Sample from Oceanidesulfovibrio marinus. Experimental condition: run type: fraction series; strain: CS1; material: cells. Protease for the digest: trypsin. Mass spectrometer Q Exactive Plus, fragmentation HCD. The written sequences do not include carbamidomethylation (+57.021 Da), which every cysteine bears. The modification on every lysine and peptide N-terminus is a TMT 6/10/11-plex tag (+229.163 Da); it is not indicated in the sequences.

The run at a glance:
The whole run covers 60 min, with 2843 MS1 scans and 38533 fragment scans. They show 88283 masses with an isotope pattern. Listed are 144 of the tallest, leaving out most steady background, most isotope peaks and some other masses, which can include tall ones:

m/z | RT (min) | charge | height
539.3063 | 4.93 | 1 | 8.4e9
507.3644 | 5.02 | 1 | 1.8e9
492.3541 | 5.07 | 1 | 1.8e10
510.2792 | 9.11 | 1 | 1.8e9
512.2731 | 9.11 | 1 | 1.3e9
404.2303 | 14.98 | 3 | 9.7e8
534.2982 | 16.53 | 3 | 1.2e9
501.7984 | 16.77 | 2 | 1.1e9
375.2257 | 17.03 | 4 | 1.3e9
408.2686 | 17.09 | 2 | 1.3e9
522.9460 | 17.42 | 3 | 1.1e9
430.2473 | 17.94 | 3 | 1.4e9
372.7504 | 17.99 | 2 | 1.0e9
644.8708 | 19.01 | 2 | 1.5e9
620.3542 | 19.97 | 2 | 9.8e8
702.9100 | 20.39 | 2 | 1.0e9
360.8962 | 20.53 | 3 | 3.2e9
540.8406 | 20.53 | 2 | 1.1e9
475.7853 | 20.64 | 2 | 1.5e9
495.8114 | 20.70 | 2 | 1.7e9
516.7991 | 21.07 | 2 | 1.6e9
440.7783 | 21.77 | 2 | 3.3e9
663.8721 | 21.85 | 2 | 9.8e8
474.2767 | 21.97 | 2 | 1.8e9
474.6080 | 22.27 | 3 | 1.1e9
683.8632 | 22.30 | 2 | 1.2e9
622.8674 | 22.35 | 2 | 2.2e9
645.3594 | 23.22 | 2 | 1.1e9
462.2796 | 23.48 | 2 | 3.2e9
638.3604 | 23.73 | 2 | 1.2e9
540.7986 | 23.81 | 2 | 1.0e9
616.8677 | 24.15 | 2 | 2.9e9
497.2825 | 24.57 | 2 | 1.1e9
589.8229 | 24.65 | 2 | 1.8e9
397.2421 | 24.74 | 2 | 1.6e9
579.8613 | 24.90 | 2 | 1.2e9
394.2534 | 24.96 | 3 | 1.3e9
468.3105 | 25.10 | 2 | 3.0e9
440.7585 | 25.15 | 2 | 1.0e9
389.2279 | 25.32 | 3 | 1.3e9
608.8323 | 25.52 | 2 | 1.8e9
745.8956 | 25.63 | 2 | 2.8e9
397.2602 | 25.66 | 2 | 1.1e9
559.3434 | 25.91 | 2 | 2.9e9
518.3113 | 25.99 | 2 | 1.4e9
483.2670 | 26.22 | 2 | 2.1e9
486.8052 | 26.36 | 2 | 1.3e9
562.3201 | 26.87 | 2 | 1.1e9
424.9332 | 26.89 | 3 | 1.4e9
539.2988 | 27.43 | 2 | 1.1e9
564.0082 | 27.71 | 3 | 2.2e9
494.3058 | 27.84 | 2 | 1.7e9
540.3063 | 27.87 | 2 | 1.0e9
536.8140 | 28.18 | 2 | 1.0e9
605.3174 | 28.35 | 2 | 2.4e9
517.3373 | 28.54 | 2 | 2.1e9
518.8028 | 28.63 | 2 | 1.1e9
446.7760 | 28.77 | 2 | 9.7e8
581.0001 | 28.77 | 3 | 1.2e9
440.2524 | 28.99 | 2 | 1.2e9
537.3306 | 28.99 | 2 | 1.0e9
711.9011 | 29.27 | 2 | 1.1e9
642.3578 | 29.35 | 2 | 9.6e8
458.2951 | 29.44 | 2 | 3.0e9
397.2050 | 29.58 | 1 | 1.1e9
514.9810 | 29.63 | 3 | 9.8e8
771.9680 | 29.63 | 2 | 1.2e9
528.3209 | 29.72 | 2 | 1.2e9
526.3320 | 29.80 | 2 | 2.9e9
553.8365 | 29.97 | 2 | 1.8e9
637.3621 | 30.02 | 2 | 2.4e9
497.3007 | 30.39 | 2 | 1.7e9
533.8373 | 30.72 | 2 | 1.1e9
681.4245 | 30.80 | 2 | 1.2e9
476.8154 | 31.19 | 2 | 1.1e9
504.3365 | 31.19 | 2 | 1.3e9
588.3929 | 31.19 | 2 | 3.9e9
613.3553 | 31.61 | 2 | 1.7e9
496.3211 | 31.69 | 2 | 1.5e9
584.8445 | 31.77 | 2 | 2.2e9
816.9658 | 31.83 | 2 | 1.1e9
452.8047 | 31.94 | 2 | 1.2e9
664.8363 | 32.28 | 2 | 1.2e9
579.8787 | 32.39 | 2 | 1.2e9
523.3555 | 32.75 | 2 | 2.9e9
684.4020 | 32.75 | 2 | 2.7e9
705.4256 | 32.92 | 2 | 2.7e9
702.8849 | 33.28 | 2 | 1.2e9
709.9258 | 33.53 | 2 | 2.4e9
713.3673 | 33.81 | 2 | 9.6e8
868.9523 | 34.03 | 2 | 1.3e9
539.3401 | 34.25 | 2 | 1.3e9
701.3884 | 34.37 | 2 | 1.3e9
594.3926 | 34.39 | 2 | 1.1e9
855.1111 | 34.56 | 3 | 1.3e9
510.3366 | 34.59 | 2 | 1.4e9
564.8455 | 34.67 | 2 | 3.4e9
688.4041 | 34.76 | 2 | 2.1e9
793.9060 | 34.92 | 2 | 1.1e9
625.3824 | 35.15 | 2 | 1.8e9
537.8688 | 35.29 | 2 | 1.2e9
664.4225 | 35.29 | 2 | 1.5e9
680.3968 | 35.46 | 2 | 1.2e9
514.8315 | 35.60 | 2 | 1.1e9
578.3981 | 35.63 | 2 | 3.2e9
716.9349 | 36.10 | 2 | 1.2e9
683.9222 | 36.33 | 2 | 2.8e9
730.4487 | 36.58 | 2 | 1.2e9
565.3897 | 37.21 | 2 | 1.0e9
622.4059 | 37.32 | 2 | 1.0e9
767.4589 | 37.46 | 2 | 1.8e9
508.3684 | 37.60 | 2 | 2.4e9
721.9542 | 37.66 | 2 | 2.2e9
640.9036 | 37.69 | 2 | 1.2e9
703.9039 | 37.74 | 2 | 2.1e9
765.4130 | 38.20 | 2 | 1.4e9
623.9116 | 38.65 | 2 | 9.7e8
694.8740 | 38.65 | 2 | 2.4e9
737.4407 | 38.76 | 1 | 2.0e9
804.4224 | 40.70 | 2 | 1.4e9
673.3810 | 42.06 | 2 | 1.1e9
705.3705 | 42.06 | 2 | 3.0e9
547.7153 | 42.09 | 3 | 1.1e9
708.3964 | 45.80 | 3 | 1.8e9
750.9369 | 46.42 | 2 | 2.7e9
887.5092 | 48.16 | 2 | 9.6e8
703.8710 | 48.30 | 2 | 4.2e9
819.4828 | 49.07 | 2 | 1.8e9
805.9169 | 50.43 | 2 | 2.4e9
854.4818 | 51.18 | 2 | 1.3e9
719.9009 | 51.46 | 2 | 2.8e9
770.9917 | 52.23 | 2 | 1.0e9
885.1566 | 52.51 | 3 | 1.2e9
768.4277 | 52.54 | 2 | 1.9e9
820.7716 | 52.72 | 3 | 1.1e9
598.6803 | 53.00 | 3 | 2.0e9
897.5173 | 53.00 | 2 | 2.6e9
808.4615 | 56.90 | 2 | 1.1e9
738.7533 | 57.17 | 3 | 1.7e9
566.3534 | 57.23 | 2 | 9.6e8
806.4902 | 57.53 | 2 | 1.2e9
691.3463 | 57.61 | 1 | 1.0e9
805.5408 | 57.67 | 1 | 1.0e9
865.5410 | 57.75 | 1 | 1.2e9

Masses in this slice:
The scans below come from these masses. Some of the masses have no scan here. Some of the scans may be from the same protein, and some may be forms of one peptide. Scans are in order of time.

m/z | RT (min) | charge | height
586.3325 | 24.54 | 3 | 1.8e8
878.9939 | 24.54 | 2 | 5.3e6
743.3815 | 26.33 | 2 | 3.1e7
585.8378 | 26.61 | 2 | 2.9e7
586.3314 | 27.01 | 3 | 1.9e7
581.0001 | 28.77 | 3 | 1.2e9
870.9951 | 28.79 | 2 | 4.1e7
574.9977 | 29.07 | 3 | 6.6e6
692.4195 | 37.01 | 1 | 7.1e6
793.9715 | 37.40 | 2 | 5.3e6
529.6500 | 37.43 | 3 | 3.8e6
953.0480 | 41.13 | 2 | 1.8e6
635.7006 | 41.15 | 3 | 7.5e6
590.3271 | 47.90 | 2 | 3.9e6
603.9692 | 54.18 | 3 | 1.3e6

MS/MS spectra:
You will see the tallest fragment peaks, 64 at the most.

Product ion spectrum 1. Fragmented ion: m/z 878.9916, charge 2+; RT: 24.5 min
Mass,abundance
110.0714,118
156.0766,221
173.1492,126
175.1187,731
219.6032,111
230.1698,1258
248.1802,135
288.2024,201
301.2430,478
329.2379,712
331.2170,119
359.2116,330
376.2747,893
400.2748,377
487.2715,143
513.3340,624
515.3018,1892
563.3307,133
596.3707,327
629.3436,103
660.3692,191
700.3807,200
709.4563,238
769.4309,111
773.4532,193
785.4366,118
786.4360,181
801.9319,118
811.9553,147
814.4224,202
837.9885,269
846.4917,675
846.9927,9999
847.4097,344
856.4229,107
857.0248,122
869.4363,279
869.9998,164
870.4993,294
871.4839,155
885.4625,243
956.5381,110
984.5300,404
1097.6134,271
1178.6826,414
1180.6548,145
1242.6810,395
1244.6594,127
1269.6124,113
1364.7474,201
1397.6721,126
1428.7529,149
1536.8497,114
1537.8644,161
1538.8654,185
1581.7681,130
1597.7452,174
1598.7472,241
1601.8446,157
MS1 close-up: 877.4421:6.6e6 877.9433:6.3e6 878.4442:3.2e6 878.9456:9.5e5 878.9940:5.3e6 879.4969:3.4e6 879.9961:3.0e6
Annotated peaks: Imm-H 110.07, cleaved tag 230.17, a1+ 301.24, b1+ 329.24, y1+ 376.27, b2+ 400.27, y2+ 513.33, b3+ 515.30, y3-CH4SO+ 596.37, b5+ 629.34, y3+ 660.37, b6+ 700.38, y4-CH4SO+ 709.46, y4+ 773.45, b7+ 814.42, precursor-CH4SO++ 846.99, b8+ 885.46, a9+ 956.54, b9+ 984.53, b10+ 1097.61, y10-CH4SO+ 1178.68, b11-CH4SO+ 1180.65, y10+ 1242.68, b11+ 1244.66, y12-CH4SO+ 1364.75, y12+ 1428.75
Interpretation: VADGGANAVLM(ox)HK (0.99)
From: 2-amino-3,7-dideoxy-D-threo-hept-6-ulosonate synthase (DQK91_05055, A0A6P1ZNY8)

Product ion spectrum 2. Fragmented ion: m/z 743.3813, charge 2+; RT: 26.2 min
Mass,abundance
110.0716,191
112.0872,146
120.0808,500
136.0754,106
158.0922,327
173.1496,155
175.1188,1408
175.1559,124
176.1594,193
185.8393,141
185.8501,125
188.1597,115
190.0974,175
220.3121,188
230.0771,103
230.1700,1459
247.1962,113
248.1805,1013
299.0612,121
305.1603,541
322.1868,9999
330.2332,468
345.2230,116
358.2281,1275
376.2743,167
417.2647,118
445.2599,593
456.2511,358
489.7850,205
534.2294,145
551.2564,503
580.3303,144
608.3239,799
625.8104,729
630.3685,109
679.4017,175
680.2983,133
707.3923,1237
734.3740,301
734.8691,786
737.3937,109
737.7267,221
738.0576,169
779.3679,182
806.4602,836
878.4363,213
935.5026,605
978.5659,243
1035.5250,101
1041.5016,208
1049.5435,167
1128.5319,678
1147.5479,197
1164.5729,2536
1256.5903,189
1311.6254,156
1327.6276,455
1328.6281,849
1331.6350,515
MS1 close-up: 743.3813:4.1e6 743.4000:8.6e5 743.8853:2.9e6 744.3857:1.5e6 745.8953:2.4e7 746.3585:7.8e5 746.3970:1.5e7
Annotated peaks: Imm-R-NH3 112.09, Imm-F 120.08, Imm-Y 136.08, y1-NH3+ 158.09, y1+ 175.12, internal-ND 230.08, cleaved tag 230.17, y2-NH3+ 305.16, y2+ 322.19, a1+ 330.23, b1+ 358.23, a2+ 417.26, b2+ 445.26, y4-NH3+ 534.23, y4+ 551.26, a3+ 580.33, b3+ 608.32, a4+ 679.40, y5+ 680.30, b4+ 707.39, precursor-H2O++ 734.37, precursor-NH3++ 734.87, y6+ 779.37, b5+ 806.46, y7+ 878.44, b6+ 935.50, y8+ 1041.50, b7+ 1049.54, y9+ 1128.53, b8-NH3+ 1147.55, b8+ 1164.57
Interpretation: QSYVVENDFR (0.99)
From: Leucine-binding protein domain-containing protein (DQK91_20595, A0A6P1ZBK3)

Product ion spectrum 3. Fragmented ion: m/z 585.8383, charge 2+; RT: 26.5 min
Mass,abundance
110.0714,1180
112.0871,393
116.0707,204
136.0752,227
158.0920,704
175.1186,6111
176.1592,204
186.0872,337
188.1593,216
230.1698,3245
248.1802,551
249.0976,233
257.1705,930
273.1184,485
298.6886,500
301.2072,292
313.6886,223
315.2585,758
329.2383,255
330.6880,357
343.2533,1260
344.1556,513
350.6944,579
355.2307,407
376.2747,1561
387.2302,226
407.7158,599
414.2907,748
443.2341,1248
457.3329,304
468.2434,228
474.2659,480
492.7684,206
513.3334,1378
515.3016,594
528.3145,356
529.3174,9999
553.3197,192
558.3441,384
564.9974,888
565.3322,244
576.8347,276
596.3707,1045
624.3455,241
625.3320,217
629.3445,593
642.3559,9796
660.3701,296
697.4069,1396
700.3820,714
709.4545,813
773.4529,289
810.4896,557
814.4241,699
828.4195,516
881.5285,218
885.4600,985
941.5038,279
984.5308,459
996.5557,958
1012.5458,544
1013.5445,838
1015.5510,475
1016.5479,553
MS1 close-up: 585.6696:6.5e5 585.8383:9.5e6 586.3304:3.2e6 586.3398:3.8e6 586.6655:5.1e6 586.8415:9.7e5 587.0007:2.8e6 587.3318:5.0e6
Annotated peaks: Imm-R-NH3 112.09, y1-NH3+ 158.09, y1+ 175.12, cleaved tag 230.17, y2-NH3+ 273.12, a1+ 315.26, b1+ 343.25, y3-NH3+ 344.16, b2+ 414.29, internal-PALAD 468.24, y4+ 474.27, b3+ 529.32, precursor-H2O++ 576.83, y6-H2O+ 624.35, y6-NH3+ 625.33, y6+ 642.36, b5+ 697.41, b6+ 810.49, y8+ 828.42, b7+ 881.53, b8+ 996.56
Interpretation: LADPALADR (0.99)
From: Leucine-binding protein domain-containing protein (DQK91_20595, A0A6P1ZBK3)

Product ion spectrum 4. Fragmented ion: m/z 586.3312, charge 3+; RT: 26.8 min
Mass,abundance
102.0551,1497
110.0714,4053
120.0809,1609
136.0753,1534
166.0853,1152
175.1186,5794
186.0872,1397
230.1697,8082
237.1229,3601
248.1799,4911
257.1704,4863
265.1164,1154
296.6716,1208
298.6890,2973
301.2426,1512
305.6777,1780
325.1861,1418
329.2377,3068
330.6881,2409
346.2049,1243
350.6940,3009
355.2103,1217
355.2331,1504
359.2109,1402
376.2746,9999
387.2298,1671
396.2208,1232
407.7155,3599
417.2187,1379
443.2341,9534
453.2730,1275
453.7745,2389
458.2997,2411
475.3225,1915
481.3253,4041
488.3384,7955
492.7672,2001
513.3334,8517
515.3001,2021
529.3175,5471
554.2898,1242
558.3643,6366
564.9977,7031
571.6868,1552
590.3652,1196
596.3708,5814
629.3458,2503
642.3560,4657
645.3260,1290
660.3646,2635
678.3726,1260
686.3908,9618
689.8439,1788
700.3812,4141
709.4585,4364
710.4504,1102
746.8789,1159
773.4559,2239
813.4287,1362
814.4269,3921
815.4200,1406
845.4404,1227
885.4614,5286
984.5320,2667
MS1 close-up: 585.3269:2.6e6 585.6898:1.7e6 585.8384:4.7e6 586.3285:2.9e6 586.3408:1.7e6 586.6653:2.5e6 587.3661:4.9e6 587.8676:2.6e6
The same neutral mass as scan 1, at another charge, but 2 min later. Recurring here: scan 1's b6+, b7+, b8+, b9+, y1+, y2+, y3+ and y4+.
Annotated peaks: Imm-H 110.07, internal-GGA 186.09, cleaved tag 230.17, y2++ 257.17, y3-CH4SO++ 298.69, a1+ 301.24, b1+ 329.24, y3++ 330.69, y4-CH4SO++ 355.23, y1+ 376.27, y4++ 387.23, y2+ 513.33, b3+ 515.30, precursor-CH4SO+++ 565.00, y3-CH4SO+ 596.37, b5+ 629.35, y3-H2O+ 642.36, y3+ 660.36, b6+ 700.38, y4-CH4SO+ 709.46, y4+ 773.46, b7+ 814.43, b8+ 885.46, b9+ 984.53
Interpretation: VADGGANAVLM(ox)HK (0.99)
From: 2-amino-3,7-dideoxy-D-threo-hept-6-ulosonate synthase (DQK91_05055, A0A6P1ZNY8)

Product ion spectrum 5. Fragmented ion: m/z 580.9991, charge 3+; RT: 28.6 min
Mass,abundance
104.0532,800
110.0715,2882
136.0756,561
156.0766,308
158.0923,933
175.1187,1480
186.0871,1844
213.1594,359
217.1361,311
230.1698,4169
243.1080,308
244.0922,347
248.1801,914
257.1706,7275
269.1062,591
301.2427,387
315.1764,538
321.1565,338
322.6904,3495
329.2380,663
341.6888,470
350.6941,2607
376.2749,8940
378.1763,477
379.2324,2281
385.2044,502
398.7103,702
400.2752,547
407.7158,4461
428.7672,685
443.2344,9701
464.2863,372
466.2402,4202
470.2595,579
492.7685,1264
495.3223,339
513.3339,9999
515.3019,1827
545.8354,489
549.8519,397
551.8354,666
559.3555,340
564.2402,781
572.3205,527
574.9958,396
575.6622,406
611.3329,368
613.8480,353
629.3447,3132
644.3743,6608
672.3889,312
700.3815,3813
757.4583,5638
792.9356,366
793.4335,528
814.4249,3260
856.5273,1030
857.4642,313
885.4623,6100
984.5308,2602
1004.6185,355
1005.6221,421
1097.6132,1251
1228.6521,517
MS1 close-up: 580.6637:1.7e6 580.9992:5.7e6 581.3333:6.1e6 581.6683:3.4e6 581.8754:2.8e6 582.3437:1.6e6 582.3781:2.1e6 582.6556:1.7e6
Against scan 1, this peptide measures about 15.99 Da lighter. The peaks in common include scan 1's b5+, b6+, b7+, b8+, b9+, b10+, y1+ and y2+. Shifted by that mass: scan 1's b11+ to 1228.65, y3+ to 644.37, y4+ to 757.46.
Annotated peaks: Imm-M 104.05, Imm-H 110.07, internal-AN-CO 158.09, internal-AN 186.09, internal-VL 213.16, cleaved tag 230.17, internal-GAN 243.11, internal-ADG 244.09, y2++ 257.17, internal-MH 269.11, a1+ 301.24, y3++ 322.69, b1+ 329.24, y1+ 376.27, y4++ 379.23, b2+ 400.28, y5++ 428.77, y6++ 464.29, y2-H2O+ 495.32, y2+ 513.33, b3+ 515.30, b4+ 572.32, precursor-H2O+++ 575.00, b5-H2O+ 611.33, y10++ 613.85, b5+ 629.34, y3+ 644.37, a6+ 672.39, b6+ 700.38, y4+ 757.46, b7+ 814.42, y5+ 856.53, a8+ 857.46, b8+ 885.46, b9+ 984.53, b10+ 1097.61, b11+ 1228.65
Interpretation: VADGGANAVLMHK (0.99)
From: 2-amino-3,7-dideoxy-D-threo-hept-6-ulosonate synthase (DQK91_05055, A0A6P1ZNY8)

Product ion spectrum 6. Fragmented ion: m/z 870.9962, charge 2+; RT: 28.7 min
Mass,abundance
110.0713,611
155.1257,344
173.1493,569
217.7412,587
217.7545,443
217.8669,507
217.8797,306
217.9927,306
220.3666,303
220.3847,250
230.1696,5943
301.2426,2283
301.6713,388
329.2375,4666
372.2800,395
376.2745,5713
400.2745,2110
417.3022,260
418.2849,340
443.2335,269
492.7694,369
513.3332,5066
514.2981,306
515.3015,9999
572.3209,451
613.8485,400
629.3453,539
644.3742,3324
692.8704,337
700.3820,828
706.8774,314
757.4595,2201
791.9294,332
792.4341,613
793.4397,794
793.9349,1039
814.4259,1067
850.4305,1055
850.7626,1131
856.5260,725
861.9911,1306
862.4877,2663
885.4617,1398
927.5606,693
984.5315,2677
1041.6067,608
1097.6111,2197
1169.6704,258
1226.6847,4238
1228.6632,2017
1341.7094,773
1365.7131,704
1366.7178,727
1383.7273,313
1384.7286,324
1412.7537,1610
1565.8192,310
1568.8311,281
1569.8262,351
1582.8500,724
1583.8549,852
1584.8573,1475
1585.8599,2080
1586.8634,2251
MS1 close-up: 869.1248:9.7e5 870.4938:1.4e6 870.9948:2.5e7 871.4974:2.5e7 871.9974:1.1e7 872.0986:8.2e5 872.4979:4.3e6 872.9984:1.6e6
The same neutral mass as scan 5, in a different charge state and at about the same time. The peaks in common include that scan's b10+, b11+, y1+, y2+, y3+, y4+, y5+ and y10++.
Annotated peaks: Imm-H 110.07, cleaved tag 230.17, a1+ 301.24, b1+ 329.24, a2+ 372.28, y1+ 376.27, b2+ 400.27, y2+ 513.33, b3+ 515.30, b4+ 572.32, y10++ 613.85, b5+ 629.35, y3+ 644.37, b6+ 700.38, y12++ 706.88, y4+ 757.46, b7+ 814.43, y5+ 856.53, precursor-H2O++ 861.99, precursor-NH3++ 862.49, b8+ 885.46, y6+ 927.56, b9+ 984.53, y7+ 1041.61, b10+ 1097.61, y9+ 1169.67, y10+ 1226.68, b11+ 1228.66, y11+ 1341.71, b12+ 1365.71, b12+ isotope 1366.72, y12+ 1412.75
Interpretation: VADGGANAVLMHK (0.99)
From: 2-amino-3,7-dideoxy-D-threo-hept-6-ulosonate synthase (DQK91_05055, A0A6P1ZNY8)

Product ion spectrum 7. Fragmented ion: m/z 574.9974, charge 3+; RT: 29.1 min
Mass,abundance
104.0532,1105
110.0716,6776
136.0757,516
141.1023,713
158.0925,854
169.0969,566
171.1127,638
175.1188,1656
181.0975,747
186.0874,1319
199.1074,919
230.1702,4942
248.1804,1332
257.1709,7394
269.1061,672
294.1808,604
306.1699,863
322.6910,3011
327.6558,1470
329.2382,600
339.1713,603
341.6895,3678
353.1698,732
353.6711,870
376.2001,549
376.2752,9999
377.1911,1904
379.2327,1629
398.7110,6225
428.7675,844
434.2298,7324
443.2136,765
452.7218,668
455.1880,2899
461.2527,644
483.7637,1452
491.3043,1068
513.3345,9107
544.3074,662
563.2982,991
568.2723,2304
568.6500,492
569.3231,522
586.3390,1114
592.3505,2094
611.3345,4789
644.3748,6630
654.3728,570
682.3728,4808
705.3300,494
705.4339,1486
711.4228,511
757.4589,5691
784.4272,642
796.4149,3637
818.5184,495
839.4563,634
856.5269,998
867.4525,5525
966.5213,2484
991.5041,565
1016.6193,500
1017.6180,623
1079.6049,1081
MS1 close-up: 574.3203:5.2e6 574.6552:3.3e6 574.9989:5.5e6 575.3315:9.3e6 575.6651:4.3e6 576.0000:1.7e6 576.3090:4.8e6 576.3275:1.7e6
Against scan 5, this peptide measures about 18.01 Da lighter. Shared peaks include scan 5's y2+, y2++, y3+, y3++, y4+, y4++, y5+ and y5++. Shifted by that mass: scan 5's b5+ to 611.33, b6+ to 682.37, b7+ to 796.41, b8+ to 867.45, b9+ to 966.52.
Annotated peaks: Imm-M 104.05, Imm-H 110.07, internal-AN-CO 158.09, internal-AV 171.11, internal-AN 186.09, cleaved tag 230.17, y2++ 257.17, internal-MH 269.11, y3++ 322.69, b1+ 329.24, y1+ 376.28, y4++ 379.23, y5++ 428.77, y2+ 513.33, precursor-NH3+++ 569.32, b5+ 611.33, y3+ 644.37, a6+ 654.37, b6+ 682.37, y4+ 757.46, b7+ 796.41, a8+ 839.46, y5+ 856.53, b8+ 867.45, b9+ 966.52, b10+ 1079.60
Interpretation: VAD(-h2o)GGANAVLMHK (0.85)
From: 2-amino-3,7-dideoxy-D-threo-hept-6-ulosonate synthase (DQK91_05055, A0A6P1ZNY8)

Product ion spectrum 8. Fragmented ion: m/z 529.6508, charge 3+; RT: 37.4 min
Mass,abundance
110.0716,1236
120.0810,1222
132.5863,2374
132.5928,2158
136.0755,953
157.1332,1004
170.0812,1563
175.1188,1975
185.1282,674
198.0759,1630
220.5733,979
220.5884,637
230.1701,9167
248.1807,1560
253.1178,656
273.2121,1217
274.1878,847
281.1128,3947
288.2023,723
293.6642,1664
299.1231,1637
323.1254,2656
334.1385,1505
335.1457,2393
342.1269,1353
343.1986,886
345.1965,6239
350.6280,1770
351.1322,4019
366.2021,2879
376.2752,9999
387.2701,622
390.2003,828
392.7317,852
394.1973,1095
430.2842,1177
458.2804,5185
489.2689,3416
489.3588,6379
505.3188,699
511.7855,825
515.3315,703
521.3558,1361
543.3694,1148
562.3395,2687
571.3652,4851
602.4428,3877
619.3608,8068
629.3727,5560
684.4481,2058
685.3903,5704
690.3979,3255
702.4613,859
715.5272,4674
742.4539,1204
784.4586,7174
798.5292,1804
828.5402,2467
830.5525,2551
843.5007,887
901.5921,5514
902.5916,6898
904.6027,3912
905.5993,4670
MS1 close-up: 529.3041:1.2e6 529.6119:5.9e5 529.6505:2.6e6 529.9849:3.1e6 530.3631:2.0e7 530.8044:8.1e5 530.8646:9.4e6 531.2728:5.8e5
Annotated peaks: cleaved tag 230.17, y1+ 376.28, b1+ 390.20, b2+ 489.27, y2+ 505.32, y3+ 562.34, y4+ 619.36, b4+ 685.39, y5+ 690.40, b5+ 784.46
Interpretation: CVPVVIAGGEK (0.99)
From: 2-amino-3,7-dideoxy-D-threo-hept-6-ulosonate synthase (DQK91_05055, A0A6P1ZNY8)

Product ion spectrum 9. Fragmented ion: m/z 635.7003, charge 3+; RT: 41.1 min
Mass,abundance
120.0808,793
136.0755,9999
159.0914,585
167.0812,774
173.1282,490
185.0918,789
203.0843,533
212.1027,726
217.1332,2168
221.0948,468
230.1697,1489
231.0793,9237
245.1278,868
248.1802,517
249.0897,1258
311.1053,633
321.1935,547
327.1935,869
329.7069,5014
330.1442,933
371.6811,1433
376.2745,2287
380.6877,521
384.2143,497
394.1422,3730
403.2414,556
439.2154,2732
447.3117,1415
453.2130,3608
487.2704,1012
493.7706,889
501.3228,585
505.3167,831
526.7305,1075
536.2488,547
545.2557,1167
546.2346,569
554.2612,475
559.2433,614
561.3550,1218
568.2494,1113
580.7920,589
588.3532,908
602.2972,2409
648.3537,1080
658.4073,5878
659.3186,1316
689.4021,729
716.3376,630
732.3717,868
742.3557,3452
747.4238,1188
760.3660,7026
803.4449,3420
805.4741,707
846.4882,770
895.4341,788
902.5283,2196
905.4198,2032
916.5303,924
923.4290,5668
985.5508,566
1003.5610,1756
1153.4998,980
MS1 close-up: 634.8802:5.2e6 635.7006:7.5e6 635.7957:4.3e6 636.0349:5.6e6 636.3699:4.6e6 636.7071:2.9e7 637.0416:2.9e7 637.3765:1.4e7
Annotated peaks: Imm-F 120.08, cleaved tag 230.17, y4-NH3++ 321.19, y4++ 329.71, y1+ 376.27, y5++ 403.24, y2+ 447.31, b3+ 501.32, y3+ 561.36, b4+ 588.35, y4+ 658.41, b5+ 689.40, b6+ 803.44, y5+ 805.47, y6+ 902.53, b7+ 916.53, b8-H2O+ 985.55, b8+ 1003.56
Interpretation: LSASTNISPFPNAK (0.99)
From: 2-amino-3,7-dideoxy-D-threo-hept-6-ulosonate synthase (DQK91_05055, A0A6P1ZNY8)

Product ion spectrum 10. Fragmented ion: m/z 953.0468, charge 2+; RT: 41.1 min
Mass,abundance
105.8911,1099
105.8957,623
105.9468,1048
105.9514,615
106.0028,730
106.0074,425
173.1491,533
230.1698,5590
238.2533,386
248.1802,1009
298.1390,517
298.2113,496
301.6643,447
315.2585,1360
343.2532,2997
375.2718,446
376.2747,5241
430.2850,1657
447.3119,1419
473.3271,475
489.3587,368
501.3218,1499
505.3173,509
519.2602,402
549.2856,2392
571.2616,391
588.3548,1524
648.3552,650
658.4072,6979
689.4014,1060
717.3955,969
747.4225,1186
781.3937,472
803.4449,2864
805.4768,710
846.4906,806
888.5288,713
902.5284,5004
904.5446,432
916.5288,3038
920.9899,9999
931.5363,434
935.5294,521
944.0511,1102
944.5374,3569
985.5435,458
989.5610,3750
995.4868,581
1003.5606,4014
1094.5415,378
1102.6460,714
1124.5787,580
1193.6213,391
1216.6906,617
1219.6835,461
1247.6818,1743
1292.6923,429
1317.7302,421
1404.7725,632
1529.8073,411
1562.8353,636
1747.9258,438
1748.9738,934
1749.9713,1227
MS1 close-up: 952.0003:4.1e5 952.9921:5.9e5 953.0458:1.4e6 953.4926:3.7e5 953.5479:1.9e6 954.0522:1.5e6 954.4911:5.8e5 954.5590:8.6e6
Same neutral mass as scan 9, in a different charge state and at about the same time. Shared peaks include scan 9's b6+, b7+, b8+, y1+, y2+, y4+, y5+ and y6+.
Annotated peaks: cleaved tag 230.17, a1+ 315.26, b1+ 343.25, y1+ 376.27, b2+ 430.29, y2+ 447.31, a3+ 473.33, b3+ 501.32, b4+ 588.35, y4+ 658.41, b5+ 689.40, b6+ 803.44, y5+ 805.48, a7+ 888.53, y6+ 902.53, b7+ 916.53, precursor-NH3++ 944.54, b8-H2O+ 985.54, y7+ 989.56, b8+ 1003.56, y8+ 1102.65, y9+ 1216.69, a10+ 1219.68, b10+ 1247.68, y10+ 1317.73, y11+ 1404.77, b13+ 1529.81, y13+ 1562.84
Interpretation: LSASTNISPFPNAK (0.99)
From: 2-amino-3,7-dideoxy-D-threo-hept-6-ulosonate synthase (DQK91_05055, A0A6P1ZNY8)

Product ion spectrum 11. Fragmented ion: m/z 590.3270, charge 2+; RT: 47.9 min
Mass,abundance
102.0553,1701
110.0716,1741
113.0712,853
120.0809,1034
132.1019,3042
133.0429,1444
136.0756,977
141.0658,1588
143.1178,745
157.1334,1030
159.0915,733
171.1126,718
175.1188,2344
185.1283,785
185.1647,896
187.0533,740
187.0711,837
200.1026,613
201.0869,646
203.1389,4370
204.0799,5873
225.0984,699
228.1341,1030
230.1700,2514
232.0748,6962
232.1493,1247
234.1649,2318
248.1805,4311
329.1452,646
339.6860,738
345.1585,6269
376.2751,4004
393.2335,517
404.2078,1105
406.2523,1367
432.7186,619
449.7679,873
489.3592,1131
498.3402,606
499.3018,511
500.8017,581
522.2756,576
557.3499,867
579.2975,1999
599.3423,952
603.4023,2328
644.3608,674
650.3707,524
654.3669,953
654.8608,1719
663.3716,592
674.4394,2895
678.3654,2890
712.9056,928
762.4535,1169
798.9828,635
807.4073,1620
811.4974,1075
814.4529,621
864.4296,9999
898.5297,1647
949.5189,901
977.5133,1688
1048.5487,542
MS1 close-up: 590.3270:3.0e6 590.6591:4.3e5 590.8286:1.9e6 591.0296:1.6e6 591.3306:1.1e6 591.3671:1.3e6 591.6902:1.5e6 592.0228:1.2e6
Annotated peaks: Imm-E 102.06, y1+ 132.10, Imm-Y 136.08, y2-H2O+ 185.13, y2+ 203.14, cleaved tag 230.17, b1+ 393.23, b2+ 522.28, b3+ 579.30, a4+ 650.37, b4+ 678.37, b5+ 807.41, b6+ 864.43, a7+ 949.52, b7+ 977.51, b8+ 1048.55
Interpretation: YEGVEGLAL (0.99)
From: Leucine-binding protein domain-containing protein (DQK91_20595, A0A6P1ZBK3)

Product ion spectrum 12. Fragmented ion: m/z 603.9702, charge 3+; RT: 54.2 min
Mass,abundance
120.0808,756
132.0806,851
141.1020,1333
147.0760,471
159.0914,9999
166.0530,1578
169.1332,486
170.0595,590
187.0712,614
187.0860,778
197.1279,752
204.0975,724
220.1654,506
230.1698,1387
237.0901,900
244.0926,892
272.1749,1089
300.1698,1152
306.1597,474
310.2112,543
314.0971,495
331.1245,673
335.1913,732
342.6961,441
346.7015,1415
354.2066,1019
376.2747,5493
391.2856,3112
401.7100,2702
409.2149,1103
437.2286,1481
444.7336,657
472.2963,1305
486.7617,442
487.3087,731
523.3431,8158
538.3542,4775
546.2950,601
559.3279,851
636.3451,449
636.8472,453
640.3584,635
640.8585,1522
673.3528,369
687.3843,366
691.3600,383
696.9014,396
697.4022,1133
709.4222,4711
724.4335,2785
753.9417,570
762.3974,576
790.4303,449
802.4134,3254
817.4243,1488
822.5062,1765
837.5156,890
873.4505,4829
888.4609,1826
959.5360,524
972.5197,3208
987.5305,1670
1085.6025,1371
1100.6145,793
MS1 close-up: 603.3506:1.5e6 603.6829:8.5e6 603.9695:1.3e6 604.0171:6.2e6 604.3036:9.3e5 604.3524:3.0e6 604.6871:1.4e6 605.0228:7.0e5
Annotated peaks: Imm-W 159.09, y1+ 166.05, cleaved tag 230.17, y2+ 237.09, y5+ 546.30, b4-H2O+ 673.35, b4+ 691.36, b5+ 762.40
Interpretation: ICSTAAGWGMPVLAM(ox) (0.35)
From: 2-amino-3,7-dideoxy-D-threo-hept-6-ulosonate synthase (DQK91_05055, A0A6P1ZNY8), if the peptide is right

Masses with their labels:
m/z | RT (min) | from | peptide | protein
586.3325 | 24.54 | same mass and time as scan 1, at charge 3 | VADGGANAVLM(ox)HK | 2-amino-3,7-dideoxy-D-threo-hept-6-ulosonate synthase (A0A6P1ZNY8)
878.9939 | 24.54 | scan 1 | VADGGANAVLM(ox)HK | 2-amino-3,7-dideoxy-D-threo-hept-6-ulosonate synthase (A0A6P1ZNY8)
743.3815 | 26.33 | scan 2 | QSYVVENDFR | Leucine-binding protein domain-containing protein (A0A6P1ZBK3)
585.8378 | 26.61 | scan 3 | LADPALADR | Leucine-binding protein domain-containing protein (A0A6P1ZBK3)
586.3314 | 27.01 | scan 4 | VADGGANAVLM(ox)HK | 2-amino-3,7-dideoxy-D-threo-hept-6-ulosonate synthase (A0A6P1ZNY8)
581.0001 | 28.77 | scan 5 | VADGGANAVLMHK | 2-amino-3,7-dideoxy-D-threo-hept-6-ulosonate synthase (A0A6P1ZNY8)
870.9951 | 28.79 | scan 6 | VADGGANAVLMHK | 2-amino-3,7-dideoxy-D-threo-hept-6-ulosonate synthase (A0A6P1ZNY8)
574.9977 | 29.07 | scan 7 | VAD(-h2o)GGANAVLMHK | 2-amino-3,7-dideoxy-D-threo-hept-6-ulosonate synthase (A0A6P1ZNY8)
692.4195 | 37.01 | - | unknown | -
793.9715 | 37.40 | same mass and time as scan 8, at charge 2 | CVPVVIAGGEK | 2-amino-3,7-dideoxy-D-threo-hept-6-ulosonate synthase (A0A6P1ZNY8)
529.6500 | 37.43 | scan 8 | CVPVVIAGGEK | 2-amino-3,7-dideoxy-D-threo-hept-6-ulosonate synthase (A0A6P1ZNY8)
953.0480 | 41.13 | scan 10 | LSASTNISPFPNAK | 2-amino-3,7-dideoxy-D-threo-hept-6-ulosonate synthase (A0A6P1ZNY8)
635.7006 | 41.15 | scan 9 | LSASTNISPFPNAK | 2-amino-3,7-dideoxy-D-threo-hept-6-ulosonate synthase (A0A6P1ZNY8)
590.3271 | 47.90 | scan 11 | YEGVEGLAL | Leucine-binding protein domain-containing protein (A0A6P1ZBK3)
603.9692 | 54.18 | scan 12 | ICSTAAGWGMPVLAM(ox) (only a guess) | 2-amino-3,7-dideoxy-D-threo-hept-6-ulosonate synthase (A0A6P1ZNY8), if the peptide is right

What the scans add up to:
- Scans 1, 4, 5, 6, 7, 8, 9 and 10: 3 peptides of 2-amino-3,7-dideoxy-D-threo-hept-6-ulosonate synthase (DQK91_05055, A0A6P1ZNY8). These scans cover residues 47-59, 79-92 and 195-205 of its 268 residues. Scan 12 may belong here too.
- Scans 2, 3 and 11: 3 peptides of Leucine-binding protein domain-containing protein (DQK91_20595, A0A6P1ZBK3). These scans cover residues 263-271, 280-288 and 510-519 of its 650 residues.